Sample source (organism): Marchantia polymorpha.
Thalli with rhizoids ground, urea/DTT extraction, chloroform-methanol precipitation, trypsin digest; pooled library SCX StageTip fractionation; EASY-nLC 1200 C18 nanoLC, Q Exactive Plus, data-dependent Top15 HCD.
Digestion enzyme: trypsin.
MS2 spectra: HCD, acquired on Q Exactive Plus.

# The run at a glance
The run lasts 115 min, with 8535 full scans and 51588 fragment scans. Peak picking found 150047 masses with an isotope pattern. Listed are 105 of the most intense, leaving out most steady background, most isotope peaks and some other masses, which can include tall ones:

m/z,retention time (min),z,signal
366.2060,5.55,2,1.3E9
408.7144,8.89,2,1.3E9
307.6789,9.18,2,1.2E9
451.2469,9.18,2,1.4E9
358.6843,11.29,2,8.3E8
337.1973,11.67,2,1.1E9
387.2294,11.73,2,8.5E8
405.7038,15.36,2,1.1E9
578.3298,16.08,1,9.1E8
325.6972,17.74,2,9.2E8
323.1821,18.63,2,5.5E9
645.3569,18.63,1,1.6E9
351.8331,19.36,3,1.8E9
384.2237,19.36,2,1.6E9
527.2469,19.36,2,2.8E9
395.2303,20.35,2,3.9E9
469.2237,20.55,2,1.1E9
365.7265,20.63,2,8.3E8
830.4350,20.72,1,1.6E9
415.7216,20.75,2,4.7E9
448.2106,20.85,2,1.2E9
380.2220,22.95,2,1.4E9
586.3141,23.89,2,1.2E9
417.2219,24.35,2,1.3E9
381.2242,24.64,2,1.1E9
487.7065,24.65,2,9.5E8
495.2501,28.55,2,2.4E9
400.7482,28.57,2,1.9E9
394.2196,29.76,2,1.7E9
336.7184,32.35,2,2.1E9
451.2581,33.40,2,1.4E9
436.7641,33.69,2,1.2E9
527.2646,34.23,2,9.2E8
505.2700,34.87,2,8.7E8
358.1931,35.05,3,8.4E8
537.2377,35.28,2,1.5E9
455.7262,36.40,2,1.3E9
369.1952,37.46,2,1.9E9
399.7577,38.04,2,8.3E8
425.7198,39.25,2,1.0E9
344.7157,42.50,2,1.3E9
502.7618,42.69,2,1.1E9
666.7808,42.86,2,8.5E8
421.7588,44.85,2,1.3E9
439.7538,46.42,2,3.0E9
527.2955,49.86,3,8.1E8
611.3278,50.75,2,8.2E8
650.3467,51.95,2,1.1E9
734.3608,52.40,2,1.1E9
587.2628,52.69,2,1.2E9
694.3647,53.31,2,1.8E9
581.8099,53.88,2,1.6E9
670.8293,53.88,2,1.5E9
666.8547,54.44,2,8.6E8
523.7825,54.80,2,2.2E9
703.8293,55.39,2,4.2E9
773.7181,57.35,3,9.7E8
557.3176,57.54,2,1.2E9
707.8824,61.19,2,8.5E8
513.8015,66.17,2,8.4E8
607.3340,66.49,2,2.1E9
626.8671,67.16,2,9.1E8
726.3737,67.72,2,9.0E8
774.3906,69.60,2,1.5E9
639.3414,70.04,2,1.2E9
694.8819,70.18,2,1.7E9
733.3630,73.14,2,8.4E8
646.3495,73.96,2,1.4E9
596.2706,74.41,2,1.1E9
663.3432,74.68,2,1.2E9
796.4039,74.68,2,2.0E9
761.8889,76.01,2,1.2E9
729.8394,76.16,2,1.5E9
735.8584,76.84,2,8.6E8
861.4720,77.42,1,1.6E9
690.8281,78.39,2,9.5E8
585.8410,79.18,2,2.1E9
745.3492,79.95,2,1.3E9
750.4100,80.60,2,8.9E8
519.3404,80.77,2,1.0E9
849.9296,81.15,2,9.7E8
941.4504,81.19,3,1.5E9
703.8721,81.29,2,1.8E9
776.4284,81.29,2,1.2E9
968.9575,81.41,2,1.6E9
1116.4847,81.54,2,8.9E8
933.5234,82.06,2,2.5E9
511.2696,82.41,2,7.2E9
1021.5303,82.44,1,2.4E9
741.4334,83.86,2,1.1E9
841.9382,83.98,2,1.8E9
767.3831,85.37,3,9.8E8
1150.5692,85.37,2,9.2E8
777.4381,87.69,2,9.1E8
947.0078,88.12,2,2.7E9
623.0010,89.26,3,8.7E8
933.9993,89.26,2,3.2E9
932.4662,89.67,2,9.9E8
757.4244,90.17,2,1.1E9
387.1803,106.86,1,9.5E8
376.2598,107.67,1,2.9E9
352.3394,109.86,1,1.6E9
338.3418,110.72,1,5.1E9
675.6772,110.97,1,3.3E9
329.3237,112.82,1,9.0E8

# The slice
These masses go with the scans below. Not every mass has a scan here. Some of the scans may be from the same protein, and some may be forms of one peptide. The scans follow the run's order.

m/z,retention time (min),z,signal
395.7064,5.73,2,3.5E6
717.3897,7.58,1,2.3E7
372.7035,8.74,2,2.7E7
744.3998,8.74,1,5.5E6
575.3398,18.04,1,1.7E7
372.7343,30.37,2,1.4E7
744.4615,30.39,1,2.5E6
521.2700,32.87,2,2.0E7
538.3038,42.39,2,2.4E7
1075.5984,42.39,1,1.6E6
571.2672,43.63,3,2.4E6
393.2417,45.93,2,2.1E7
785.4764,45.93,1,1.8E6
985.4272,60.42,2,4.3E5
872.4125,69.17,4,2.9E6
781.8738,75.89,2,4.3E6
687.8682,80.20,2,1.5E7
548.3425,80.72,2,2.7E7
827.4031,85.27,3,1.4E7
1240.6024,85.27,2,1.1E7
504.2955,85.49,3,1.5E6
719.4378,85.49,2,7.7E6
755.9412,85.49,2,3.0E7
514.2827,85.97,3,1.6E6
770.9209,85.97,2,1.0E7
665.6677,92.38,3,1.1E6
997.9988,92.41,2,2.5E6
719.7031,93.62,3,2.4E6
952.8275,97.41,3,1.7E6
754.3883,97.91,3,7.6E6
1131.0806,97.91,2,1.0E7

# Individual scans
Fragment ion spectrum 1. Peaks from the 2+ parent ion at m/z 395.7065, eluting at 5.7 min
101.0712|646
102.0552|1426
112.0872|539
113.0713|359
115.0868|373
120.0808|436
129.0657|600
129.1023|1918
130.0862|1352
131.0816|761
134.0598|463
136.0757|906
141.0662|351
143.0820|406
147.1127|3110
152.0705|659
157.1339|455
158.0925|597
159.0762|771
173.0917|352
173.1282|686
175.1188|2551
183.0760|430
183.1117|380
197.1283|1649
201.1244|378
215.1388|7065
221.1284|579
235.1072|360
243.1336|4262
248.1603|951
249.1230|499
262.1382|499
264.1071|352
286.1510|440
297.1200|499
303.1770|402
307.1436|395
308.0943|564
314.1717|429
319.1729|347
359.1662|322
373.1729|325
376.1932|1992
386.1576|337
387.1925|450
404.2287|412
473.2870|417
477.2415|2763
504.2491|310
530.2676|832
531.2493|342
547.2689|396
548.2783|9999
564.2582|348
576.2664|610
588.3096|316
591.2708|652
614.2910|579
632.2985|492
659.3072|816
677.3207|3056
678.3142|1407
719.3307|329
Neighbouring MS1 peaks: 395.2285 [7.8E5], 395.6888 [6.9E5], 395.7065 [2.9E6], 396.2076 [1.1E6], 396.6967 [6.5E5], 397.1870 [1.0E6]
Fragment assignments:
| m/z | ion |
|---|---|
| 175.1188 | y1+ +R |
| 319.1729 | y3+ +GS |
| 376.1932 | y4+ +G |
| 477.2415 | y5+ +T |
| 548.2783 | y6+ +A |
| 677.3207 | y7+ +E |
| 243.1336 | b2+ +LE |
| 314.1717 | b3+ +A |
| 158.0925 | y1-NH3+ |
| 359.1662 | y4-NH3+ |
| 530.2676 | y6-H2O+ |
| 531.2493 | y6-NH3+ |
| 659.3072 | y7-H2O+ |
| 215.1388 | a2+ |
| 387.1925 | p-NH3++ |
| 131.0816 | TG-CO internal |
| 141.0662 | TG-H2O internal |
| 159.0762 | TG internal |
| 173.0917 | AT internal |
| 102.0552 | immonium E |
| 112.0872 | immonium R-NH3 |
Plausible peptides:
  LEATGGSR [high, 95%]
From: gluconokinase (AXG93_942s1150, A0A176WDM6)

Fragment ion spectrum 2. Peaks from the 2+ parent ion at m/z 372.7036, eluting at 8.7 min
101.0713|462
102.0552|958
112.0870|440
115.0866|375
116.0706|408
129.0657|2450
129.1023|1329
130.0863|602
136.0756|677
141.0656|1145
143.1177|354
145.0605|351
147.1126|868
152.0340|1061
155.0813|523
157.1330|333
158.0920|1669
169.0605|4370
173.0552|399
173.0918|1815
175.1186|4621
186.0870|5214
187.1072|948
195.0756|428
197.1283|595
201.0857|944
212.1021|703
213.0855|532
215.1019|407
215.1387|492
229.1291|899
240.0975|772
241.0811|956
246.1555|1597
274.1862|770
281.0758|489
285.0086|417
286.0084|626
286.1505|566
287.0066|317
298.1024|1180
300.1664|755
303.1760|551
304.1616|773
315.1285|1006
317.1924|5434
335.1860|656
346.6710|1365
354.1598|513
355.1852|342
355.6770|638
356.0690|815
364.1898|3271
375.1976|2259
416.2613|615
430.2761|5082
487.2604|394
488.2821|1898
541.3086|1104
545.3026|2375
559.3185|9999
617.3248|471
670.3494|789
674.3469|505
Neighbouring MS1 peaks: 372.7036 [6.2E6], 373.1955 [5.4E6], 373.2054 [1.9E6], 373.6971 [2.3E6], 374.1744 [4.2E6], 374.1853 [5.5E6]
Fragment assignments:
| m/z | ion |
|---|---|
| 175.1186 | y1+ +R |
| 246.1555 | y2+ +A |
| 317.1924 | y3+ +A |
| 430.2761 | y4+ +I |
| 559.3185 | y5+ +E |
| 186.0870 | b2+ +GQ |
| 315.1285 | b3+ +E |
| 229.1291 | y2-NH3+ |
| 300.1664 | y3-NH3+ |
| 541.3086 | y5-H2O+ |
| 670.3494 | y6-NH3+ |
| 335.1860 | y6-H2O++ |
| 169.0605 | b2-NH3+ |
| 298.1024 | b3-NH3+ |
| 158.0920 | a2+ |
| 364.1898 | p-NH3++ |
| 101.0713 | immonium Q |
| 102.0552 | immonium E |
| 112.0870 | immonium R-NH3 |
Plausible peptides:
  GQEIAAR [very high, 99%]
From: C2 domain-containing protein (AXG93_1921s1210, A0A176WMR2)

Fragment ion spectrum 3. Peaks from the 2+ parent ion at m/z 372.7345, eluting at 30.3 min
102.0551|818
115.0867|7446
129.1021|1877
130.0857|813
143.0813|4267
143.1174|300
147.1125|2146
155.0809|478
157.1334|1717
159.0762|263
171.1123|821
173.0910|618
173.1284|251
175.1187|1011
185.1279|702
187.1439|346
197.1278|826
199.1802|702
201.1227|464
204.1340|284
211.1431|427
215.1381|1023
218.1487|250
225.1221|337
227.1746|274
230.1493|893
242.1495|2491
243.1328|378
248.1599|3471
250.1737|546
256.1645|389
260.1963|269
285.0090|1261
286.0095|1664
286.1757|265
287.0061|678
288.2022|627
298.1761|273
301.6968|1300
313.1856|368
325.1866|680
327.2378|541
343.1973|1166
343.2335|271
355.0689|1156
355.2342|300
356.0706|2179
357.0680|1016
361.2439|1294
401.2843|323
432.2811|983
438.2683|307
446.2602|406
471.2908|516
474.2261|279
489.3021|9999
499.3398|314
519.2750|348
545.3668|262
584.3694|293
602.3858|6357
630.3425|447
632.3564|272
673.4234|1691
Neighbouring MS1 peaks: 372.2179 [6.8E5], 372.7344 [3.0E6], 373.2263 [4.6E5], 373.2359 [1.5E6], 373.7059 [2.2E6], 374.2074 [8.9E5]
Fragment assignments:
| m/z | ion |
|---|---|
| 147.1125 | y1+ +K |
| 248.1599 | y2+ +T |
| 361.2439 | y3+ +L |
| 432.2811 | y4+ +A |
| 489.3021 | y5+ +G |
| 602.3858 | y6+ +I |
| 301.6968 | y6++ |
| 673.4234 | y7+ +A |
| 143.0813 | b2+ +AA |
| 256.1645 | b3+ +I |
| 313.1856 | b4+ +G |
| 129.1021 | y1-H2O+ |
| 130.0857 | y1-NH3+ |
| 230.1493 | y2-H2O+ |
| 343.2335 | y3-H2O+ |
| 471.2908 | y5-H2O+ |
| 584.3694 | y6-H2O+ |
| 115.0867 | a2+ |
| 143.1174 | IG-CO internal |
| 157.1334 | AI-CO internal |
| 171.1123 | IG internal |
| 185.1279 | AI internal |
| 187.1439 | LT-CO internal |
| 197.1278 | LT-H2O internal |
| 215.1381 | LT internal |
| 242.1495 | AIG internal |
| 286.1757 | ALT internal |
| 343.1973 | GALT internal |
| 355.2342 | IGAL internal |
Plausible peptides:
  AAIGALTK [very high, 99%]
From: C2 domain-containing protein (AXG93_1921s1210, A0A176WMR2)

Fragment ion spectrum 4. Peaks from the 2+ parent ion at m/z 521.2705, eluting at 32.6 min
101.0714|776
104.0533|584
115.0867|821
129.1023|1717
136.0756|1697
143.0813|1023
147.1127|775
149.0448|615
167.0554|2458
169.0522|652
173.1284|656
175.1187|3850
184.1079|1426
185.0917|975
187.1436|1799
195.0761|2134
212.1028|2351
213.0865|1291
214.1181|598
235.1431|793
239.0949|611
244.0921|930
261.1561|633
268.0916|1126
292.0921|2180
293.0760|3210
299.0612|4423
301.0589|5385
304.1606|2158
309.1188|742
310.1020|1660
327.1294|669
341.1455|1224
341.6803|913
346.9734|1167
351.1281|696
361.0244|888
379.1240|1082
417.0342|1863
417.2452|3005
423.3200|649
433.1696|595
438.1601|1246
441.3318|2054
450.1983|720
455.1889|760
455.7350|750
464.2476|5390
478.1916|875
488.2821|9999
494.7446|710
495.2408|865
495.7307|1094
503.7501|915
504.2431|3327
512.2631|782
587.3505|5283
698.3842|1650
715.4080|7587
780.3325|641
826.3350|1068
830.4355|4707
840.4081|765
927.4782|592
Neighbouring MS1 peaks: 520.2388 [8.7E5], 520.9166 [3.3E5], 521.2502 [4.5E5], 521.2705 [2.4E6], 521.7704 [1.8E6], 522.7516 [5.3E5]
Fragment assignments:
| m/z | ion |
|---|---|
| 175.1187 | y1+ +R |
| 304.1606 | y2+ +E |
| 417.2452 | y3+ +L |
| 488.2821 | y4+ +A |
| 587.3505 | y5+ +V |
| 715.4080 | y6+ +Q |
| 830.4355 | y7+ +D |
| 464.2476 | y8++ +P |
| 212.1028 | b2+ +NP |
| 327.1294 | b3+ +D |
| 455.1889 | b4+ +Q |
| 698.3842 | y6-NH3+ |
| 455.7350 | y8-NH3++ |
| 195.0761 | b2-NH3+ |
| 309.1188 | b3-H2O+ |
| 310.1020 | b3-NH3+ |
| 438.1601 | b4-NH3+ |
| 184.1079 | a2+ |
| 512.2631 | p-H2O++ |
| 185.0917 | PD-CO internal |
| 213.0865 | PD internal |
| 244.0921 | DQ internal |
| 341.1455 | PDQ internal |
| 101.0714 | immonium Q |
Plausible peptides:
  NPDQVALER [very high, 99%]
From: C2 domain-containing protein (AXG93_1921s1210, A0A176WMR2)

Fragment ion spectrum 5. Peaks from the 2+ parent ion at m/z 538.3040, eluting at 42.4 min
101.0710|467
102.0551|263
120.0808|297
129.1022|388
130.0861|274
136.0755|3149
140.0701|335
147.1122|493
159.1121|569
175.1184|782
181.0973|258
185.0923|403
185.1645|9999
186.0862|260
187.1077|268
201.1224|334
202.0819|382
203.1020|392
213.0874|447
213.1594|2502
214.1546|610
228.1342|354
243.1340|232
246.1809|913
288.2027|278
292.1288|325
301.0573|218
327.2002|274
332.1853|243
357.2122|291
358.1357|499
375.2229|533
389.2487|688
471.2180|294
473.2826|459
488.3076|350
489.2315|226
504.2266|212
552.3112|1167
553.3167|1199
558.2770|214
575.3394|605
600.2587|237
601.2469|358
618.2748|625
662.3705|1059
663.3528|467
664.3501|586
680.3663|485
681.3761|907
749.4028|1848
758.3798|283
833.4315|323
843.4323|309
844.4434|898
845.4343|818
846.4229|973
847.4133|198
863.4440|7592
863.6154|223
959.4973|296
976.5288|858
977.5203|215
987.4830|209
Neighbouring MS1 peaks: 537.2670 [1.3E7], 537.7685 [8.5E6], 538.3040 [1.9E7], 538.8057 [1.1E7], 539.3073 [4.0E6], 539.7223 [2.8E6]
Fragment assignments:
| m/z | ion |
|---|---|
| 147.1122 | y1+ +K |
| 246.1809 | y2+ +V |
| 375.2229 | y3+ +E |
| 488.3076 | y4+ +L |
| 575.3394 | y5+ +S |
| 662.3705 | y6+ +S |
| 749.4028 | y7+ +S |
| 863.4440 | y8+ +N |
| 976.5288 | y9+ +I |
| 213.1594 | b2+ +VI |
| 327.2002 | b3+ +N |
| 129.1022 | y1-H2O+ |
| 130.0861 | y1-NH3+ |
| 357.2122 | y3-H2O+ |
| 845.4343 | y8-H2O+ |
| 846.4229 | y8-NH3+ |
| 959.4973 | y9-NH3+ |
| 185.1645 | a2+ |
| 201.1224 | SL internal |
| 202.0819 | NS internal |
| 228.1342 | IN internal |
| 243.1340 | LE internal |
| 102.0551 | immonium E |
Plausible peptides:
  VINSSSLEVK [very high, 99%]
From: C2 domain-containing protein (AXG93_1921s1210, A0A176WMR2)
Likely interfering peptide: ETYQYTIR, 2+, precursor 537.27. Ions: y1+ 175.1184, y2+ 288.2027, y3+ 389.2487, y4+ 552.3112, y5+ 680.3663, y6+ 843.4323

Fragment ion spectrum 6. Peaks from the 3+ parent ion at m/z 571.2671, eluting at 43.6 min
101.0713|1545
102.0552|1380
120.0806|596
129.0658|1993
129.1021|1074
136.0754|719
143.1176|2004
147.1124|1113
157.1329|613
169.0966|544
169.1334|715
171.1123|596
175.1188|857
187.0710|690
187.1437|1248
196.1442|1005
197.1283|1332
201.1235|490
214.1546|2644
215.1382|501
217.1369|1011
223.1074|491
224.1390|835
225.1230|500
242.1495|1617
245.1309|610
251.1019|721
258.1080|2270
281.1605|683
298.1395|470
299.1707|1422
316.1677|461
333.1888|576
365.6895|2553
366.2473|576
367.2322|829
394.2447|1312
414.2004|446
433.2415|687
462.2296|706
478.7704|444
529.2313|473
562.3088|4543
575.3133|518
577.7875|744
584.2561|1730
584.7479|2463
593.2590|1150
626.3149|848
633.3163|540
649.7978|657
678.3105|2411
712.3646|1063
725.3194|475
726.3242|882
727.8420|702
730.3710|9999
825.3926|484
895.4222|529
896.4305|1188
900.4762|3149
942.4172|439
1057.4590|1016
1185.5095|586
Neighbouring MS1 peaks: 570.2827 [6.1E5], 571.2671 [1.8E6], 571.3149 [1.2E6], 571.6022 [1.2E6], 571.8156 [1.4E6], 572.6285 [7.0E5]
Fragment assignments:
| m/z | ion |
|---|---|
| 175.1188 | y1+ +R |
| 333.1888 | y3+ +AS |
| 462.2296 | y4+ +E |
| 575.3133 | y5+ +L |
| 712.3646 | y6+ +H |
| 942.4172 | y8+ +DD |
| 1057.4590 | y9+ +D |
| 529.2313 | y9++ |
| 1185.5095 | y10+ +Q |
| 593.2590 | y10++ |
| 649.7978 | y11++ +I |
| 678.3105 | y12++ +G |
| 727.8420 | y13++ +V |
| 129.0658 | b2+ +AG |
| 258.1080 | b3+ +E |
| 414.2004 | b5+ +VG |
| 223.1074 | y4-NH3++ |
| 584.2561 | y10-H2O++ |
| 584.7479 | y10-NH3++ |
| 101.0713 | a2+ |
| 102.0552 | immonium E |
Plausible peptides:
  AGEVGIQDDDHLEASR [very high, 99%]
From: gluconokinase (AXG93_942s1150, A0A176WDM6)
Likely interfering peptide: QLGLPAESAQK, 2+, precursor 571.32. Ions: y1+ 147.1124, b2+ 242.1495, b3+ 299.1707, y4+ 433.2415, y6+ 633.3163, y7+ 730.3710, y9+ 900.4762

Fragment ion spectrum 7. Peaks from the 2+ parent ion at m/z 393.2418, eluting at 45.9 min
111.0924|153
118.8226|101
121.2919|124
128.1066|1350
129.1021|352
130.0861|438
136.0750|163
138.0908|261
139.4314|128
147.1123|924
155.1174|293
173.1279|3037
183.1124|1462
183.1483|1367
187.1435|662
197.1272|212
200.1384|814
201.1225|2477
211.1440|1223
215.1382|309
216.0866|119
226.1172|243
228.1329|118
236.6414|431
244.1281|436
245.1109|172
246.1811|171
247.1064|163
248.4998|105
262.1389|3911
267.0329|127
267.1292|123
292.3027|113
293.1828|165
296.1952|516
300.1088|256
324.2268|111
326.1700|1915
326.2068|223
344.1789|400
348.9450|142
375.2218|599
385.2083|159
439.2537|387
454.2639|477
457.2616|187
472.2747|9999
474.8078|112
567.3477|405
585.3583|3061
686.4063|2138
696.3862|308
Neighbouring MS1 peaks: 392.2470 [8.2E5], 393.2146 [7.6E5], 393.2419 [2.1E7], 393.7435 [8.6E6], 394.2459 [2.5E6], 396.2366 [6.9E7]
Fragment assignments:
| m/z | ion |
|---|---|
| 147.1123 | y1+ +K |
| 262.1389 | y2+ +D |
| 375.2218 | y3+ +I |
| 472.2747 | y4+ +P |
| 236.6414 | y4++ |
| 585.3583 | y5+ +I |
| 293.1828 | y5++ |
| 686.4063 | y6+ +T |
| 201.1225 | b2+ +VT |
| 129.1021 | y1-H2O+ |
| 130.0861 | y1-NH3+ |
| 244.1281 | y2-H2O+ |
| 245.1109 | y2-NH3+ |
| 454.2639 | y4-H2O+ |
| 567.3477 | y5-H2O+ |
| 183.1124 | b2-H2O+ |
| 296.1952 | b3-H2O+ |
| 173.1279 | a2+ |
| 183.1483 | IP-CO internal |
| 187.1435 | TI-CO internal |
| 197.1272 | TI-H2O internal |
| 211.1440 | IP internal |
| 215.1382 | TI internal |
| 324.2268 | IPI internal |
| 326.1700 | PID internal |
| 439.2537 | IPID internal |
Plausible peptides:
  VTIPIDK [very high, 98%]
From: C2 domain-containing protein (AXG93_1921s1210, A0A176WMR2)

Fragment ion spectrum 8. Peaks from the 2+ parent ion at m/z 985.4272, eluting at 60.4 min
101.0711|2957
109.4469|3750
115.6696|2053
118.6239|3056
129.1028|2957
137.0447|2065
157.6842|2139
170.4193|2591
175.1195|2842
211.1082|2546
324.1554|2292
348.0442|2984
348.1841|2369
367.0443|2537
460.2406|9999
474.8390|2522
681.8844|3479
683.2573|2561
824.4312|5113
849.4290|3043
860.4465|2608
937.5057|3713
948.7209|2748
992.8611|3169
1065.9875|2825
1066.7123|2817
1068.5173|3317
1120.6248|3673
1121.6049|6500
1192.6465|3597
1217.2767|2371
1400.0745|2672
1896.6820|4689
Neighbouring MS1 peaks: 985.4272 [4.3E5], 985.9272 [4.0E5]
Fragment assignments: none made
Plausible peptides: no peptide assigned

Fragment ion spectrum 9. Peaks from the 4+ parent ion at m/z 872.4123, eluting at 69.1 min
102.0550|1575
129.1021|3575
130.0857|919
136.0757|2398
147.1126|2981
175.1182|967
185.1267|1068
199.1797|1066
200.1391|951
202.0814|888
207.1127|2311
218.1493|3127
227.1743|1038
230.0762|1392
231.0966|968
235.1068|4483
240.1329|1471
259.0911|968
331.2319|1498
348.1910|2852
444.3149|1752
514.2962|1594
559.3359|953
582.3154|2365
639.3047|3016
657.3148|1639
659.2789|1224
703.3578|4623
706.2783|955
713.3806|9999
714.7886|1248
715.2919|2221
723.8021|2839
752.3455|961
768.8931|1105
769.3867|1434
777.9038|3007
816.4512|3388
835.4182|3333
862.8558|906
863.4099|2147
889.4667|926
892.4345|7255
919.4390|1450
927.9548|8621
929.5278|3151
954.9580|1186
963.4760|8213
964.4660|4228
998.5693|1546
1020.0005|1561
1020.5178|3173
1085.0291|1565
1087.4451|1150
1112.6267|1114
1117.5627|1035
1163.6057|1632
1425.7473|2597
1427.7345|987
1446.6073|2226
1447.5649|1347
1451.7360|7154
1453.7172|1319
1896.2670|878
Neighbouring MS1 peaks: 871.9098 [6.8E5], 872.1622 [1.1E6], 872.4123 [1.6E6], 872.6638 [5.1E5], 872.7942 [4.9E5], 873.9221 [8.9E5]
Fragment assignments:
| m/z | ion |
|---|---|
| 147.1126 | y1+ +K |
| 218.1493 | y2+ +A |
| 331.2319 | y3+ +L |
| 444.3149 | y4+ +I |
| 559.3359 | y5+ +D |
| 998.5693 | y9+ |
| 1112.6267 | y10+ +N |
| 1425.7473 | y13+ +PSE |
| 713.3806 | y13++ |
| 777.9038 | y14++ +E |
| 835.4182 | y15++ +D |
| 892.4345 | y16++ +N |
| 927.9548 | y17++ +A |
| 963.4760 | y18++ +A |
| 1020.0005 | y19++ +I |
| 657.3148 | b6+ |
| 1087.4451 | b10+ |
| 659.2789 | b12++ +TE |
| 1446.6073 | b13+ +E |
| 723.8021 | b13++ |
| 129.1021 | y1-H2O+ |
| 130.0857 | y1-NH3+ |
| 200.1391 | y2-H2O+ |
| 768.8931 | y14-H2O++ |
| 769.3867 | y14-NH3++ |
| 919.4390 | y17-NH3++ |
| 954.9580 | y18-NH3++ |
| 240.1329 | b2-H2O+ |
| 639.3047 | b6-H2O+ |
| 714.7886 | b13-H2O++ |
| 715.2919 | b13-NH3++ |
| 102.0550 | a1+ |
| 185.1267 | IA internal |
| 199.1797 | IL-CO internal |
| 202.0814 | SN internal |
| 227.1743 | IL internal |
| 230.0762 | ND internal |
| 231.0966 | TE internal |
| 259.0911 | EE internal |
Plausible peptides:
  EKQDGVSNNDTEEIAANDEPSENPKVDDILAK picked at isotope +2 [very high, 99%]
From: gluconokinase (AXG93_942s1150, A0A176WDM6)

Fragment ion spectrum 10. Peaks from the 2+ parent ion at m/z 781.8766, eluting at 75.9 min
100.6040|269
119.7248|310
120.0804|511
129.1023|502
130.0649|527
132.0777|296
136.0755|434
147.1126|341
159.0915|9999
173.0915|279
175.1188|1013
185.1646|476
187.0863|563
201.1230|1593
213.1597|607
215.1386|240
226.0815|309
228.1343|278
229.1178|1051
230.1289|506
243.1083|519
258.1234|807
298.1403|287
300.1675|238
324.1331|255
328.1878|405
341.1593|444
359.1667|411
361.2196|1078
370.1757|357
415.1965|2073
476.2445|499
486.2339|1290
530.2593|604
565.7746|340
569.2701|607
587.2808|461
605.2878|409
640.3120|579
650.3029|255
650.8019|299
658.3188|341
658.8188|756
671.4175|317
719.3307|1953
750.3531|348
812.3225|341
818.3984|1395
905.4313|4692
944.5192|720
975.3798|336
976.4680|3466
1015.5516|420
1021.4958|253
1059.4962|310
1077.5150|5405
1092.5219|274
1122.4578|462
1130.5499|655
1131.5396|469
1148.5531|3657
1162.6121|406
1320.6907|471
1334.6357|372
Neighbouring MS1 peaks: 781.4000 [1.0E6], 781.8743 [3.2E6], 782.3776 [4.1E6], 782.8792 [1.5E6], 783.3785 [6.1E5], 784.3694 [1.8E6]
Fragment assignments:
| m/z | ion |
|---|---|
| 175.1188 | y1+ +R |
| 361.2196 | y3+ +SV |
| 476.2445 | y4+ +D |
| 605.2878 | y5+ +E |
| 719.3307 | y6+ +N |
| 818.3984 | y7+ +V |
| 905.4313 | y8+ +S |
| 976.4680 | y9+ +A |
| 1077.5150 | y10+ +T |
| 1148.5531 | y11+ +A |
| 1334.6357 | y12+ +W |
| 229.1178 | b2+ +DL |
| 415.1965 | b3+ +W |
| 486.2339 | b4+ +A |
| 587.2808 | b5+ +T |
| 658.3188 | b6+ +A |
| 1059.4962 | y10-H2O+ |
| 530.2593 | y10-H2O++ |
| 1130.5499 | y11-H2O+ |
| 565.7746 | y11-H2O++ |
| 658.8188 | y12-H2O++ |
| 569.2701 | b5-H2O+ |
| 640.3120 | b6-H2O+ |
| 201.1230 | a2+ |
| 173.0915 | AT internal |
| 230.1289 | WA-CO internal |
| 258.1234 | WA internal |
| 300.1675 | LW internal |
| 159.0915 | immonium W |
Plausible peptides:
  DLWATASVNEDSVR [very high, 99%]
From: C2 domain-containing protein (AXG93_1921s1210, A0A176WMR2)

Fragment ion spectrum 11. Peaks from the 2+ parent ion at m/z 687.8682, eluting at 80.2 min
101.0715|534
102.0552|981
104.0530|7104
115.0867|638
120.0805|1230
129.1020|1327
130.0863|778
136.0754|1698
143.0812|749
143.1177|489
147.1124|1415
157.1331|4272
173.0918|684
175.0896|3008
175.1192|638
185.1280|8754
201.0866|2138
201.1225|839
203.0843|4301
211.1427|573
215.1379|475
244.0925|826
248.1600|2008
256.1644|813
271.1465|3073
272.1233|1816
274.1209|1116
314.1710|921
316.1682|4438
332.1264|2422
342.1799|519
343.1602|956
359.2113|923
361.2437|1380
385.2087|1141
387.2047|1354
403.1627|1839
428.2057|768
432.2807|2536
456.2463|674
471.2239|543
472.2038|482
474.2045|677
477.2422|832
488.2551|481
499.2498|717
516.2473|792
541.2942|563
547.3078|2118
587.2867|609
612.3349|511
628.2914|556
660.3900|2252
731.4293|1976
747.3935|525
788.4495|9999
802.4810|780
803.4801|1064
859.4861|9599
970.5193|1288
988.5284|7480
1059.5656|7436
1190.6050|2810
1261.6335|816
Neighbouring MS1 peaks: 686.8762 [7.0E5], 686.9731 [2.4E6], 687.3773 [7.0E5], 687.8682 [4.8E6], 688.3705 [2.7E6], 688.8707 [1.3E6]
Fragment assignments:
| m/z | ion |
|---|---|
| 147.1124 | y1+ +K |
| 248.1600 | y2+ +T |
| 361.2437 | y3+ +L |
| 432.2807 | y4+ +A |
| 547.3078 | y5+ +D |
| 660.3900 | y6+ +L |
| 731.4293 | y7+ +A |
| 788.4495 | y8+ +G |
| 859.4861 | y9+ +A |
| 988.5284 | y10+ +E |
| 1059.5656 | y11+ +A |
| 1190.6050 | y12+ +M |
| 1261.6335 | y13+ +A |
| 185.1280 | b2+ +LA |
| 316.1682 | b3+ +M |
| 387.2047 | b4+ +A |
| 516.2473 | b5+ +E |
| 587.2867 | b6+ +A |
| 129.1020 | y1-H2O+ |
| 130.0863 | y1-NH3+ |
| 970.5193 | y10-H2O+ |
| 157.1331 | a2+ |
| 359.2113 | a4+ |
| 488.2551 | a5+ |
| 173.0918 | AE-CO internal |
| 175.0896 | AM-CO internal |
| 201.0866 | AE internal |
| 203.0843 | AM internal |
| 215.1379 | LT internal |
| 272.1233 | AEA internal |
| 274.1209 | AMA internal |
| 332.1264 | MAE internal |
| 403.1627 | AMAE internal |
| 102.0552 | immonium E |
| 104.0530 | immonium M |
Plausible peptides:
  LAMAEAGALDALTK [very high, 99%]
From: C2 domain-containing protein (AXG93_1921s1210, A0A176WMR2)

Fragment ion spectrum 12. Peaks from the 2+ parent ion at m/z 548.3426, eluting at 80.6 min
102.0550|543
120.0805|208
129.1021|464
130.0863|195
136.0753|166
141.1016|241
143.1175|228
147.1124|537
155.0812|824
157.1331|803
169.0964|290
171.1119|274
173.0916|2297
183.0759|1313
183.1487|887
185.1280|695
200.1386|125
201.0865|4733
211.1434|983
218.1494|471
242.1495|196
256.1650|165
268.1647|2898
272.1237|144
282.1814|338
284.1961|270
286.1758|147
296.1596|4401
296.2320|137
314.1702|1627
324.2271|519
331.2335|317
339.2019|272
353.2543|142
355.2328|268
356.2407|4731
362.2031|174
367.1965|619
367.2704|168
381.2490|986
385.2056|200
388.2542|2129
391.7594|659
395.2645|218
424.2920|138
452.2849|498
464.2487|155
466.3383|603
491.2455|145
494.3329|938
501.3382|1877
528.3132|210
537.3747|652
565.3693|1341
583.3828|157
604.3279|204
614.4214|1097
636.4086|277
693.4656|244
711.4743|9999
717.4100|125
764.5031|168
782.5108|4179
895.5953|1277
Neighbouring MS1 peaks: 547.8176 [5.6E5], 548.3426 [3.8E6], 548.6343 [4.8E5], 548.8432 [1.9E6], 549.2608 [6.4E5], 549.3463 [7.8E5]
Fragment assignments:
| m/z | ion |
|---|---|
| 147.1124 | y1+ +K |
| 218.1494 | y2+ +A |
| 331.2335 | y3+ +L |
| 388.2542 | y4+ +G |
| 501.3382 | y5+ +I |
| 614.4214 | y6+ +L |
| 711.4743 | y7+ +P |
| 356.2407 | y7++ |
| 782.5108 | y8+ +A |
| 391.7594 | y8++ |
| 895.5953 | y9+ +I |
| 201.0865 | b2+ +EA |
| 314.1702 | b3+ +I |
| 385.2056 | b4+ +A |
| 129.1021 | y1-H2O+ |
| 130.0863 | y1-NH3+ |
| 200.1386 | y2-H2O+ |
| 183.0759 | b2-H2O+ |
| 296.1596 | b3-H2O+ |
| 367.1965 | b4-H2O+ |
| 464.2487 | b5-H2O+ |
| 102.0550 | a1+ |
| 173.0916 | a2+ |
| 286.1758 | a3+ |
| 141.1016 | AP-CO internal |
| 143.1175 | IG-CO internal |
| 157.1331 | AI-CO internal |
| 169.0964 | AP internal |
| 171.1119 | IG internal |
| 183.1487 | PL-CO internal |
| 185.1280 | AI internal |
| 211.1434 | PL internal |
| 242.1495 | GLA internal |
| 256.1650 | AIA internal |
| 282.1814 | IAP internal |
| 284.1961 | LIG internal |
| 324.2271 | PLI internal |
| 355.2328 | IGLA internal |
| 381.2490 | PLIG internal |
| 395.2645 | IAPL internal |
| 494.3329 | PLIGL internal |
| 565.3693 | PLIGLA internal |
Plausible peptides:
  EAIAPLIGLAK [very high, 99%]
From: C2 domain-containing protein (AXG93_1921s1210, A0A176WMR2)
Likely interfering peptide: ITGPGSVSVELLEGGTK, 3+, precursor 548.63. Ions: y4+ 362.2031, y5+ 491.2455, y6+ 604.3279, y7+ 717.4100

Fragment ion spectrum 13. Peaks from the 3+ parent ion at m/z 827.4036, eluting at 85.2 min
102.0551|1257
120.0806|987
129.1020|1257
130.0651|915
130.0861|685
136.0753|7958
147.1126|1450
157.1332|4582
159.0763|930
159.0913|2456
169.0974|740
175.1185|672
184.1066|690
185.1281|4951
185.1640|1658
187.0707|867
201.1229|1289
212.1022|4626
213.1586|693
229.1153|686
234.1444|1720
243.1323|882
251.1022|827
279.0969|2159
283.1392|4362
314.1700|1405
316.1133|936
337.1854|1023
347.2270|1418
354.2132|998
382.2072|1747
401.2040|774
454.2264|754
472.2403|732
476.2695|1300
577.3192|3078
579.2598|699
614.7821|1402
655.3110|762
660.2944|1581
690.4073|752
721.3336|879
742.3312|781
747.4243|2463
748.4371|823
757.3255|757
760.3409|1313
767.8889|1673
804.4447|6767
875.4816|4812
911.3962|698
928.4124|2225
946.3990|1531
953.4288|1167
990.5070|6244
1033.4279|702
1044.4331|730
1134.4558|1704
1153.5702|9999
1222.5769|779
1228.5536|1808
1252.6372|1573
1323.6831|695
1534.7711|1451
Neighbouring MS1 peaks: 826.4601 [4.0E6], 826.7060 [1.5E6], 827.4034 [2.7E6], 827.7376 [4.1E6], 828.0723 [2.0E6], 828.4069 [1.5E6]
Fragment assignments:
| m/z | ion |
|---|---|
| 147.1126 | y1+ +K |
| 234.1444 | y2+ +S |
| 347.2270 | y3+ +L |
| 476.2695 | y4+ +E |
| 577.3192 | y5+ +T |
| 690.4073 | y6+ +I |
| 747.4243 | y7+ +G |
| 804.4447 | y8+ +G |
| 875.4816 | y9+ +A |
| 990.5070 | y10+ +D |
| 1153.5702 | y11+ +Y |
| 1252.6372 | y12+ +V |
| 1323.6831 | y13+ +A |
| 1534.7711 | y15+ +PN |
| 767.8889 | y15++ |
| 185.1281 | b2+ +AL |
| 314.1700 | b3+ +E |
| 401.2040 | b4+ +S |
| 472.2403 | b5+ +A |
| 760.3409 | b8+ +SNS |
| 1228.5536 | b12+ |
| 129.1020 | y1-H2O+ |
| 130.0861 | y1-NH3+ |
| 454.2264 | b5-H2O+ |
| 742.3312 | b8-H2O+ |
| 928.4124 | b9-H2O+ |
| 157.1332 | a2+ |
| 159.0763 | SA internal |
| 184.1066 | PN-CO internal |
| 187.0707 | DA internal |
| 201.1229 | LS internal |
| 212.1022 | PN internal |
| 243.1323 | LE internal |
| 251.1022 | YD-CO internal |
| 279.0969 | YD internal |
| 283.1392 | PNA internal |
| 382.2072 | PNAV internal |
| 660.2944 | PNAVYD internal |
| 102.0551 | immonium E |
| 136.0753 | immonium Y |
| 159.0913 | immonium W |
Plausible peptides:
  ALESASNSWPNAVYDAGGITELSK [very high, 99%]
From: C2 domain-containing protein (AXG93_1921s1210, A0A176WMR2)

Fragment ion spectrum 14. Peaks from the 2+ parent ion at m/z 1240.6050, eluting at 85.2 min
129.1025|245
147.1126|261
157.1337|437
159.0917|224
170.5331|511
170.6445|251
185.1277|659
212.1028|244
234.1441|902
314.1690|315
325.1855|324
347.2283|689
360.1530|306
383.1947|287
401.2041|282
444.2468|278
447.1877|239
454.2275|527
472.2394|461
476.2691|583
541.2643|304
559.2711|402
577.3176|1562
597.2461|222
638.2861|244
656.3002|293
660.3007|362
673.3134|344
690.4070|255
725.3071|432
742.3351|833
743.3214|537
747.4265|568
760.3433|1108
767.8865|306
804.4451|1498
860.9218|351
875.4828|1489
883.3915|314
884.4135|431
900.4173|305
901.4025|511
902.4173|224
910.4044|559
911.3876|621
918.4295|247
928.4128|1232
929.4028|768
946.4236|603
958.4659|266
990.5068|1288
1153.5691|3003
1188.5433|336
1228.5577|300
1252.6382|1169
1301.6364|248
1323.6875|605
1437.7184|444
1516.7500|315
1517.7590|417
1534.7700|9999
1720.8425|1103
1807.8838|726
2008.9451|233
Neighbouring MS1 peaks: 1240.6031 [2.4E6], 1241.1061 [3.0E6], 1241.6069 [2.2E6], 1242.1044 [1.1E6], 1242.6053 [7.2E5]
Same neutral mass as scan 13, in a different charge state and at about the same time. Shared peaks include scan 13's y8+, y9+, y10+, y11+, y12+, y13+, y15+ and y15++.
Fragment assignments:
| m/z | ion |
|---|---|
| 147.1126 | y1+ +K |
| 234.1441 | y2+ +S |
| 347.2283 | y3+ +L |
| 476.2691 | y4+ +E |
| 577.3176 | y5+ +T |
| 690.4070 | y6+ +I |
| 747.4265 | y7+ +G |
| 804.4451 | y8+ +G |
| 875.4828 | y9+ +A |
| 990.5068 | y10+ +D |
| 1153.5691 | y11+ +Y |
| 1252.6382 | y12+ +V |
| 1323.6875 | y13+ +A |
| 1437.7184 | y14+ +N |
| 1534.7700 | y15+ +P |
| 767.8865 | y15++ |
| 1720.8425 | y16+ +W |
| 860.9218 | y16++ |
| 1807.8838 | y17+ +S |
| 2008.9451 | y19+ +SN |
| 185.1277 | b2+ +AL |
| 314.1690 | b3+ +E |
| 401.2041 | b4+ +S |
| 472.2394 | b5+ +A |
| 559.2711 | b6+ +S |
| 673.3134 | b7+ +N |
| 760.3433 | b8+ +S |
| 946.4236 | b9+ +W |
| 1228.5577 | b12+ +PNA |
| 129.1025 | y1-H2O+ |
| 1516.7500 | y15-H2O+ |
| 1517.7590 | y15-NH3+ |
| 383.1947 | b4-H2O+ |
| 454.2275 | b5-H2O+ |
| 541.2643 | b6-H2O+ |
| 742.3351 | b8-H2O+ |
| 743.3214 | b8-NH3+ |
| 928.4128 | b9-H2O+ |
| 929.4028 | b9-NH3+ |
| 157.1337 | a2+ |
| 444.2468 | a5+ |
| 918.4295 | a9+ |
| 212.1028 | PN internal |
| 360.1530 | SASN internal |
| 660.3007 | PNAVYD internal |
| 159.0917 | immonium W |
Plausible peptides:
  ALESASNSWPNAVYDAGGITELSK [very high, 99%]
From: C2 domain-containing protein (AXG93_1921s1210, A0A176WMR2)

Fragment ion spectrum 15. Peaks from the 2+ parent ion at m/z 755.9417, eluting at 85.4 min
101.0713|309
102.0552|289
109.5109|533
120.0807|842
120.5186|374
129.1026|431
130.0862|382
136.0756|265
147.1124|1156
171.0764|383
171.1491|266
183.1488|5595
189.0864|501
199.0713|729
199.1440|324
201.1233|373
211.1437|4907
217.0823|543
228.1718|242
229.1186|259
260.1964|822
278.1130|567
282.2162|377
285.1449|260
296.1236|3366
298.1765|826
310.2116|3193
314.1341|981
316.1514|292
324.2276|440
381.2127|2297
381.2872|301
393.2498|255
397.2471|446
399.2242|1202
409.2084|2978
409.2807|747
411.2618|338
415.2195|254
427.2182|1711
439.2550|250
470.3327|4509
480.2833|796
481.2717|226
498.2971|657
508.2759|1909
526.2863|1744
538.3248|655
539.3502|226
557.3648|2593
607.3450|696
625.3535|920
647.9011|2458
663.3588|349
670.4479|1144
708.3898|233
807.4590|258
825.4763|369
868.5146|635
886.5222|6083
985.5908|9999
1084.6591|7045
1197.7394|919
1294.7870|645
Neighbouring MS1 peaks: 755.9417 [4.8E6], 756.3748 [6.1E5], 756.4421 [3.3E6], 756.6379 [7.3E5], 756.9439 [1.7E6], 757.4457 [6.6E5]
Fragment assignments:
| m/z | ion |
|---|---|
| 147.1124 | y1+ +K |
| 260.1964 | y2+ +I |
| 470.3327 | y4+ +PL |
| 557.3648 | y5+ +S |
| 670.4479 | y6+ +I |
| 886.5222 | y8+ +ES |
| 985.5908 | y9+ +V |
| 1084.6591 | y10+ +V |
| 1197.7394 | y11+ +I |
| 1294.7870 | y12+ +P |
| 647.9011 | y12++ |
| 217.0823 | b2+ +ES |
| 314.1341 | b3+ +P |
| 427.2182 | b4+ +I |
| 526.2863 | b5+ +V |
| 625.3535 | b6+ +V |
| 129.1026 | y1-H2O+ |
| 130.0862 | y1-NH3+ |
| 539.3502 | y5-H2O+ |
| 868.5146 | y8-H2O+ |
| 199.0713 | b2-H2O+ |
| 296.1236 | b3-H2O+ |
| 409.2084 | b4-H2O+ |
| 508.2759 | b5-H2O+ |
| 607.3450 | b6-H2O+ |
| 102.0552 | a1+ |
| 189.0864 | a2+ |
| 399.2242 | a4+ |
| 171.1491 | VV-CO internal |
| 183.1488 | PI-CO internal |
| 199.1440 | VV internal |
| 201.1233 | SI internal |
| 211.1437 | PI internal |
| 229.1186 | VE internal |
| 298.1765 | SPI internal |
| 310.2116 | PIV internal |
| 316.1514 | VES internal |
| 324.2276 | PLI internal |
| 409.2807 | PIVV internal |
| 411.2618 | ISPL internal |
| 415.2195 | VVES internal |
| 538.3248 | PIVVE internal |
Plausible peptides:
  ESPIVVESISPLIK [very high, 99%]
From: C2 domain-containing protein (AXG93_1921s1210, A0A176WMR2)

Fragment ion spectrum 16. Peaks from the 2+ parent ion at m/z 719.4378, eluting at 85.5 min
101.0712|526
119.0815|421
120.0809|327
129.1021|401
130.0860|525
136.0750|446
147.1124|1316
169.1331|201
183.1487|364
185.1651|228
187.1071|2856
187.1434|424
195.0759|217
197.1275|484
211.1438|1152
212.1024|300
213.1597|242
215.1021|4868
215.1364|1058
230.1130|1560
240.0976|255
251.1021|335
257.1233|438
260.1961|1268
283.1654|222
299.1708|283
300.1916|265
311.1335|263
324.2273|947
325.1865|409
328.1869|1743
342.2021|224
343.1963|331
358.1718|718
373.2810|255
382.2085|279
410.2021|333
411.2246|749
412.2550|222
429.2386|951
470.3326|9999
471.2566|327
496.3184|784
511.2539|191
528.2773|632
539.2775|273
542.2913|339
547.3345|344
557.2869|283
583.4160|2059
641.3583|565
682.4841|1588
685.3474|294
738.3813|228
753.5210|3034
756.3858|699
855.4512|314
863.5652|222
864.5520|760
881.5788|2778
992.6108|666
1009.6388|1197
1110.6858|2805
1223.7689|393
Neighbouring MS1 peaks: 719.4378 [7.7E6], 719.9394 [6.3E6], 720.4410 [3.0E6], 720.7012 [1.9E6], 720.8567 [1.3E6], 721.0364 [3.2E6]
Fragment assignments:
| m/z | ion |
|---|---|
| 147.1124 | y1+ +K |
| 260.1961 | y2+ +I |
| 373.2810 | y3+ +L |
| 470.3326 | y4+ +P |
| 583.4160 | y5+ +I |
| 682.4841 | y6+ +V |
| 753.5210 | y7+ +A |
| 881.5788 | y8+ +Q |
| 1009.6388 | y9+ +Q |
| 1110.6858 | y10+ +T |
| 1223.7689 | y11+ +I |
| 215.1021 | b2+ +DV |
| 328.1869 | b3+ +I |
| 557.2869 | b5+ +TQ |
| 685.3474 | b6+ +Q |
| 756.3858 | b7+ +A |
| 855.4512 | b8+ +V |
| 129.1021 | y1-H2O+ |
| 130.0860 | y1-NH3+ |
| 864.5520 | y8-NH3+ |
| 992.6108 | y9-NH3+ |
| 547.3345 | y10-NH3++ |
| 411.2246 | b4-H2O+ |
| 539.2775 | b5-H2O+ |
| 738.3813 | b7-H2O+ |
| 187.1071 | a2+ |
| 300.1916 | a3+ |
| 183.1487 | IP-CO internal |
| 185.1651 | VI-CO internal |
| 187.1434 | IT-CO internal |
| 197.1275 | IT-H2O internal |
| 211.1438 | IP internal |
| 212.1024 | TQ-H2O internal |
| 213.1597 | VI internal |
| 215.1364 | IT internal |
| 230.1130 | TQ internal |
| 257.1233 | QQ internal |
| 299.1708 | QAV internal |
| 324.2273 | IPL internal |
| 325.1865 | ITQ-H2O internal |
| 343.1963 | ITQ internal |
| 358.1718 | TQQ internal |
| 412.2550 | QAVI internal |
| 471.2566 | ITQQ internal |
| 101.0712 | immonium Q |
Plausible peptides:
  DVITQQAVIPLIK [very high, 99%]
From: C2 domain-containing protein (AXG93_1921s1210, A0A176WMR2)

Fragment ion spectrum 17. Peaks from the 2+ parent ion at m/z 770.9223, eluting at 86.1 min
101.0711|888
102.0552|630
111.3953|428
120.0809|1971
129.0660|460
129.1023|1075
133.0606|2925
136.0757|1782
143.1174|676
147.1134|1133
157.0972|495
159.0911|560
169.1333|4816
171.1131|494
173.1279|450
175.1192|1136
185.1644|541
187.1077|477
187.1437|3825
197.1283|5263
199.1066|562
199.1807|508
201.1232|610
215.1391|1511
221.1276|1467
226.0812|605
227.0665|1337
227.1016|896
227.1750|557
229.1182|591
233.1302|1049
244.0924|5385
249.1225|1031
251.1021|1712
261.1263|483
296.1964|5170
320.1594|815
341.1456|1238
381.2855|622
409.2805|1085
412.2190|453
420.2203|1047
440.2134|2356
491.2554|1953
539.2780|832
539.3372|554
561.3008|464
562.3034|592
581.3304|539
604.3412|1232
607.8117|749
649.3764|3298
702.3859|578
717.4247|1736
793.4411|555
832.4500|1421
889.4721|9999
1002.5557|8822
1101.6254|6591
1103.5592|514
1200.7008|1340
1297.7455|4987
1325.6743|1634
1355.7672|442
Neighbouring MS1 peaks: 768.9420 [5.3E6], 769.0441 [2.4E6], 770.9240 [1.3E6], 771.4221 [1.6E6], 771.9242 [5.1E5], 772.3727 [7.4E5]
Fragment assignments:
| m/z | ion |
|---|---|
| 175.1192 | y1+ +R |
| 420.2203 | y4+ +GTS |
| 491.2554 | y5+ +A |
| 604.3412 | y6+ +I |
| 717.4247 | y7+ +L |
| 832.4500 | y8+ +D |
| 889.4721 | y9+ +G |
| 1002.5557 | y10+ +L |
| 1101.6254 | y11+ +V |
| 1200.7008 | y12+ +V |
| 1297.7455 | y13+ +P |
| 649.3764 | y13++ |
| 244.0924 | b2+ +DQ |
| 341.1456 | b3+ +P |
| 440.2134 | b4+ +V |
| 539.2780 | b5+ +V |
| 226.0812 | b2-H2O+ |
| 227.0665 | b2-NH3+ |
| 412.2190 | a4+ |
| 129.0660 | AG internal |
| 143.1174 | LG-CO internal |
| 169.1333 | PV-CO internal |
| 171.1131 | LG internal |
| 197.1283 | PV internal |
| 199.1807 | LI-CO internal |
| 201.1232 | DL-CO internal |
| 227.1750 | LI internal |
| 229.1182 | DL internal |
| 296.1964 | PVV internal |
| 409.2805 | PVVL internal |
| 581.3304 | PVVLGD internal |
| 101.0711 | immonium Q |
Plausible peptides:
  DQPVVLGDLIAGTSR [very high, 99%]
From: C2 domain-containing protein (AXG93_1921s1210, A0A176WMR2)

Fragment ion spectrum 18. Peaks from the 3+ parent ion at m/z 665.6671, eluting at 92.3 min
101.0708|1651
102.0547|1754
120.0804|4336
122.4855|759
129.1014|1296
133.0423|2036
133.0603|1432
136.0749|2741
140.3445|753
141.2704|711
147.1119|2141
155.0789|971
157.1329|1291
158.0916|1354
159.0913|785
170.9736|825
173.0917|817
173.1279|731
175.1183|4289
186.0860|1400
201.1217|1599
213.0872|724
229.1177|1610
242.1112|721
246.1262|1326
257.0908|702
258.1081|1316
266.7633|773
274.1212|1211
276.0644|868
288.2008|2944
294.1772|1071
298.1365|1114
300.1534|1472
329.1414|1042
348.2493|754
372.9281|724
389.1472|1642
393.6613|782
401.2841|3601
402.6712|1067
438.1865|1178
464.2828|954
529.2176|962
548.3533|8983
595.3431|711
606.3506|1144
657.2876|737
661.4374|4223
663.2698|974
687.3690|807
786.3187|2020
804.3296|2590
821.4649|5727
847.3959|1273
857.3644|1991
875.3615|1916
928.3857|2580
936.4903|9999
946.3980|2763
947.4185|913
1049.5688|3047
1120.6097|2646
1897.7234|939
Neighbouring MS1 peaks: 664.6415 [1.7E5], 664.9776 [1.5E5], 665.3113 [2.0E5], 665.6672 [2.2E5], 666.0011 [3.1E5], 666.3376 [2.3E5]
Fragment assignments:
| m/z | ion |
|---|---|
| 175.1183 | y1+ +R |
| 288.2008 | y2+ +L |
| 401.2841 | y3+ +L |
| 548.3533 | y4+ +F |
| 661.4374 | y5+ +L |
| 821.4649 | y6+ +C(+57.02) |
| 936.4903 | y7+ +D |
| 1049.5688 | y8+ +L |
| 1120.6097 | y9+ +A |
| 804.3296 | b8+ |
| 875.3615 | b9+ +A |
| 946.3980 | b10+ +A |
| 158.0916 | y1-NH3+ |
| 242.1112 | b3-H2O+ |
| 529.2176 | b6-H2O+ |
| 657.2876 | b7-H2O+ |
| 786.3187 | b8-H2O+ |
| 857.3644 | b9-H2O+ |
| 928.3857 | b10-H2O+ |
| 201.1217 | LD-CO internal |
| 229.1177 | LD internal |
| 246.1262 | C(+57.02)L-CO internal |
| 258.1081 | QE internal |
| 274.1212 | C(+57.02)L internal |
| 276.0644 | DC(+57.02) internal |
| 300.1534 | ALD internal |
| 329.1414 | QEA internal |
| 389.1472 | LDC(+57.02) internal |
| 101.0708 | immonium Q |
| 102.0547 | immonium E |
| 120.0804 | immonium F |
| 133.0423 | immonium C(cam) |
Plausible peptides:
  TGTEGTQEAALDC(+57.02)LFLLR [very high, 99%]
From: C2 domain-containing protein (AXG93_1921s1210, A0A176WMR2)

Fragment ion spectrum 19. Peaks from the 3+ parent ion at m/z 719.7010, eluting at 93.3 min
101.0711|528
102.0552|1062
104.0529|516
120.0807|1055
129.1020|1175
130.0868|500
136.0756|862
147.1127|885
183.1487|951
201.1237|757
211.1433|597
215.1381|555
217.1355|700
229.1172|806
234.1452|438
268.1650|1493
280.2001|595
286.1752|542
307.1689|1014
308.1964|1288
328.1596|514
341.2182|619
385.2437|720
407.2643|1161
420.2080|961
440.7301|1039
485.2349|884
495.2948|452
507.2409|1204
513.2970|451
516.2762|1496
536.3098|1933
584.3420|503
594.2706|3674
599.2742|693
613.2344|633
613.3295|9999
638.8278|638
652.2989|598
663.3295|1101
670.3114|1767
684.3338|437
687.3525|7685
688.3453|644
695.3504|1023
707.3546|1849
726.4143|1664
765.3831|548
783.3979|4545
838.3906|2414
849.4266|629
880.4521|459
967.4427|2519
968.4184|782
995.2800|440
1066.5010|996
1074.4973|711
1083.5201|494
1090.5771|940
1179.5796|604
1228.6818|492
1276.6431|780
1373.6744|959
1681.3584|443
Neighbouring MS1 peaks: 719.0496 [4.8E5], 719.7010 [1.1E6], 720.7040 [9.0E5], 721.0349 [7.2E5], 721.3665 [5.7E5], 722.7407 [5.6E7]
Fragment assignments:
| m/z | ion |
|---|---|
| 147.1127 | y1+ +K |
| 420.2080 | y4+ +GSE |
| 507.2409 | y5+ +S |
| 594.2706 | y6+ +S |
| 707.3546 | y7+ +L |
| 838.3906 | y8+ +M |
| 967.4427 | y9+ +E |
| 1066.5010 | y10+ +V |
| 1179.5796 | y11+ +L |
| 1276.6431 | y12+ +P |
| 638.8278 | y12++ |
| 1373.6744 | y13+ +P |
| 687.3525 | y13++ |
| 599.2742 | b7+ |
| 670.3114 | b8+ +A |
| 783.3979 | b9+ +I |
| 880.4521 | b10+ +P |
| 1090.5771 | b12+ +PL |
| 130.0868 | y1-NH3+ |
| 652.2989 | b8-H2O+ |
| 765.3831 | b9-H2O+ |
| 129.1020 | a2+ |
| 183.1487 | IP-CO internal |
| 201.1237 | LS internal |
| 211.1433 | IP internal |
| 229.1172 | VE internal |
| 308.1964 | IPP internal |
| 328.1596 | AAGQ internal |
| 407.2643 | PPLV internal |
| 536.3098 | PPLVE internal |
| 101.0711 | immonium Q |
| 102.0552 | immonium E |
| 104.0529 | immonium M |
Plausible peptides:
  VGDAAGQAIPPLVEMLSSGSEK picked at isotope +1 [very high, 99%]
From: C2 domain-containing protein (AXG93_1921s1210, A0A176WMR2)

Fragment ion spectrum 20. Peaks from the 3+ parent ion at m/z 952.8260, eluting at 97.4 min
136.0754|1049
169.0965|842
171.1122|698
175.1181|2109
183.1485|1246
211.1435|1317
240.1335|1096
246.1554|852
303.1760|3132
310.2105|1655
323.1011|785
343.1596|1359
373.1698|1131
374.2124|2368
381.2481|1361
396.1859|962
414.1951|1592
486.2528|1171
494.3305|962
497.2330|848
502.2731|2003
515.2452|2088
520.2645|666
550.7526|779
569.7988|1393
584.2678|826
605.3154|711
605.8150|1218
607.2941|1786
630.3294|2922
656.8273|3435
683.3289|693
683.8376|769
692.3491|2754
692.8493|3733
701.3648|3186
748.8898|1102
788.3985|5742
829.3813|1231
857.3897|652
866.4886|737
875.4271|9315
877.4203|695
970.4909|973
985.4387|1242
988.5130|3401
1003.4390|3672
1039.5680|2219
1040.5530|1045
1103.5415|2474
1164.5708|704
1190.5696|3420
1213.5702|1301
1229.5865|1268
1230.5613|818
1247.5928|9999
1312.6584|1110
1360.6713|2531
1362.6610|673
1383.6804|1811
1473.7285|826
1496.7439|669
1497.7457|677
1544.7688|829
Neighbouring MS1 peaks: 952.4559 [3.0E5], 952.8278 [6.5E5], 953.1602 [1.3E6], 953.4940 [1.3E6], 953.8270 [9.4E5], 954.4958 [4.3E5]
Fragment assignments:
| m/z | ion |
|---|---|
| 175.1181 | y1+ +R |
| 246.1554 | y2+ +A |
| 303.1760 | y3+ +G |
| 374.2124 | y4+ +A |
| 502.2731 | y5+ +Q |
| 630.3294 | y6+ +Q |
| 701.3648 | y7+ +A |
| 788.3985 | y8+ +S |
| 875.4271 | y9+ +S |
| 988.5130 | y10+ +L |
| 1103.5415 | y11+ +D |
| 1190.5696 | y12+ +S |
| 1247.5928 | y13+ +G |
| 1360.6713 | y14+ +L |
| 343.1596 | b4+ |
| 414.1951 | b5+ +A |
| 515.2452 | b6+ +T |
| 1003.4390 | b10+ |
| 1213.5702 | b12+ +PL |
| 1312.6584 | b13+ +V |
| 1383.6804 | b14+ +A |
| 970.4909 | y10-H2O+ |
| 486.2528 | y10-NH3++ |
| 1229.5865 | y13-H2O+ |
| 1230.5613 | y13-NH3+ |
| 1039.5680 | y21-NH3++ |
| 396.1859 | b5-H2O+ |
| 497.2330 | b6-H2O+ |
| 584.2678 | b7-H2O+ |
| 985.4387 | b10-H2O+ |
| 169.0965 | PA internal |
| 171.1122 | VA internal |
| 183.1485 | PL-CO internal |
| 211.1435 | PL internal |
| 240.1335 | PAA internal |
| 310.2105 | PLV internal |
| 373.1698 | LGSD internal |
| 381.2481 | PLVA internal |
| 494.3305 | PLVAL internal |
Plausible peptides:
  SSPAATSC(+57.02)IQPLVALLGSDLSSAQQAGAR [very high, 99%]
From: C2 domain-containing protein (AXG93_1921s1210, A0A176WMR2)

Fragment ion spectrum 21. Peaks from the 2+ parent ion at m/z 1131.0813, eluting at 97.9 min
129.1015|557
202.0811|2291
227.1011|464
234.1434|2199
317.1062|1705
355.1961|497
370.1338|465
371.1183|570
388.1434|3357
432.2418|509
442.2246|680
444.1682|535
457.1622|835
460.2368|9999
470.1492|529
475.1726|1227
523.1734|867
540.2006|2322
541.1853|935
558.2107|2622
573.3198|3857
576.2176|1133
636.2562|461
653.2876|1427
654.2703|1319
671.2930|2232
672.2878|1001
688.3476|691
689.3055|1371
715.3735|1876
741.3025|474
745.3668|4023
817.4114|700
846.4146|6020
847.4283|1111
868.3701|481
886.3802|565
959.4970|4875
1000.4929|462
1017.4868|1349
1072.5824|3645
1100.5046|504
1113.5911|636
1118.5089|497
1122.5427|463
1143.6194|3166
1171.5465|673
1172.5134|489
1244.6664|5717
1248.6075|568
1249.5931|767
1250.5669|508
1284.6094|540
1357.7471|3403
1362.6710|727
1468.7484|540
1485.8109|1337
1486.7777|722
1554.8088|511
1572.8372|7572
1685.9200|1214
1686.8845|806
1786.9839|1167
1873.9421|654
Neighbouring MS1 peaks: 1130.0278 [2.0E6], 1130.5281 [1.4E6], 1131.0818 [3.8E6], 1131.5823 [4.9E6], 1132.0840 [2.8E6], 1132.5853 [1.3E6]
Fragment assignments:
| m/z | ion |
|---|---|
| 234.1434 | y2+ +SK |
| 460.2368 | y4+ +PE |
| 573.3198 | y5+ +L |
| 688.3476 | y6+ +D |
| 745.3668 | y7+ +G |
| 846.4146 | y8+ +T |
| 959.4970 | y9+ +L |
| 1072.5824 | y10+ +L |
| 1143.6194 | y11+ +A |
| 1244.6664 | y12+ +T |
| 1357.7471 | y13+ +L |
| 1485.8109 | y14+ +Q |
| 1572.8372 | y15+ +S |
| 1685.9200 | y16+ +I |
| 202.0811 | b2+ +NS |
| 317.1062 | b3+ +D |
| 388.1434 | b4+ +A |
| 475.1726 | b5+ +S |
| 576.2176 | b6+ +T |
| 689.3055 | b7+ +I |
| 1017.4868 | b10+ +SQL |
| 129.1015 | y1-H2O+ |
| 442.2246 | y4-H2O+ |
| 370.1338 | b4-H2O+ |
| 371.1183 | b4-NH3+ |
| 457.1622 | b5-H2O+ |
| 558.2107 | b6-H2O+ |
| 671.2930 | b7-H2O+ |
| 886.3802 | b9-H2O+ |
| 1100.5046 | b11-H2O+ |
| 1171.5465 | b12-H2O+ |
| 227.1011 | PE internal |
Plausible peptides:
  NSDASTISQLTALLTGDLPESK [very high, 99%]
From: C2 domain-containing protein (AXG93_1921s1210, A0A176WMR2)

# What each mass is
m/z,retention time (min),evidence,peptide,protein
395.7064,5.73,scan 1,LEATGGSR,gluconokinase (A0A176WDM6)
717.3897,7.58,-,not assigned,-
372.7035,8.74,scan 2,GQEIAAR,C2 domain-containing protein (A0A176WMR2)
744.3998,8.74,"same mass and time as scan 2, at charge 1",GQEIAAR,C2 domain-containing protein (A0A176WMR2)
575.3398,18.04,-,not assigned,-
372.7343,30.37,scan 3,AAIGALTK,C2 domain-containing protein (A0A176WMR2)
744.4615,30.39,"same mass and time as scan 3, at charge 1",AAIGALTK,C2 domain-containing protein (A0A176WMR2)
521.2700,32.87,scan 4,NPDQVALER,C2 domain-containing protein (A0A176WMR2)
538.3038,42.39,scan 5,VINSSSLEVK,C2 domain-containing protein (A0A176WMR2)
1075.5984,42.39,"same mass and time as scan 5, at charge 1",VINSSSLEVK,C2 domain-containing protein (A0A176WMR2)
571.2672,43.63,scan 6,AGEVGIQDDDHLEASR,gluconokinase (A0A176WDM6)
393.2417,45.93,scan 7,VTIPIDK,C2 domain-containing protein (A0A176WMR2)
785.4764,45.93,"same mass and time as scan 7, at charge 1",VTIPIDK,C2 domain-containing protein (A0A176WMR2)
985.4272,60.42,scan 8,not assigned,-
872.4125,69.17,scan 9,EKQDGVSNNDTEEIAANDEPSENPKVDDILAK picked at isotope +2,gluconokinase (A0A176WDM6)
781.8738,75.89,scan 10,DLWATASVNEDSVR,C2 domain-containing protein (A0A176WMR2)
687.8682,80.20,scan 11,LAMAEAGALDALTK,C2 domain-containing protein (A0A176WMR2)
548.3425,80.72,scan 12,EAIAPLIGLAK,C2 domain-containing protein (A0A176WMR2)
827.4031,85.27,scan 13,ALESASNSWPNAVYDAGGITELSK,C2 domain-containing protein (A0A176WMR2)
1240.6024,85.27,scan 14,ALESASNSWPNAVYDAGGITELSK,C2 domain-containing protein (A0A176WMR2)
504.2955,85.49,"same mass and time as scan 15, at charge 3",ESPIVVESISPLIK,C2 domain-containing protein (A0A176WMR2)
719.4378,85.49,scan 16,DVITQQAVIPLIK,C2 domain-containing protein (A0A176WMR2)
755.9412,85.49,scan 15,ESPIVVESISPLIK,C2 domain-containing protein (A0A176WMR2)
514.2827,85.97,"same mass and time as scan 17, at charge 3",DQPVVLGDLIAGTSR,C2 domain-containing protein (A0A176WMR2)
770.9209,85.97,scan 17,DQPVVLGDLIAGTSR,C2 domain-containing protein (A0A176WMR2)
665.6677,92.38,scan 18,TGTEGTQEAALDC(+57.02)LFLLR,C2 domain-containing protein (A0A176WMR2)
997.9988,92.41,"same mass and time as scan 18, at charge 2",TGTEGTQEAALDC(+57.02)LFLLR,C2 domain-containing protein (A0A176WMR2)
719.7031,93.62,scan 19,VGDAAGQAIPPLVEMLSSGSEK picked at isotope +1,C2 domain-containing protein (A0A176WMR2)
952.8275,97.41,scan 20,SSPAATSC(+57.02)IQPLVALLGSDLSSAQQAGAR,C2 domain-containing protein (A0A176WMR2)
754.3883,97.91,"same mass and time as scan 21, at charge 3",NSDASTISQLTALLTGDLPESK,C2 domain-containing protein (A0A176WMR2)
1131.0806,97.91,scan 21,NSDASTISQLTALLTGDLPESK,C2 domain-containing protein (A0A176WMR2)

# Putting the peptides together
- Scans 1, 6 and 9: 3 peptides of gluconokinase (AXG93_942s1150, A0A176WDM6). These scans cover residues 240-271, 316-331 and 463-470 of its 762 residues.
- Scans 2, 3, 4, 5, 7, 10, 11, 12, 13, 14, 15, 16, 17, 18, 19, 20 and 21: 16 peptides of C2 domain-containing protein (AXG93_1921s1210, A0A176WMR2). These scans cover residues 731-737, 745-766, 830-843, 879-889, 1046-1060, 1069-1078, 1314-1322, 1375-1388, 1458-1479, 1483-1490, 1545-1573, 1756-1768, 1784-1807, 2062-2075, 2106-2123 and 2253-2259 of its 2294 residues.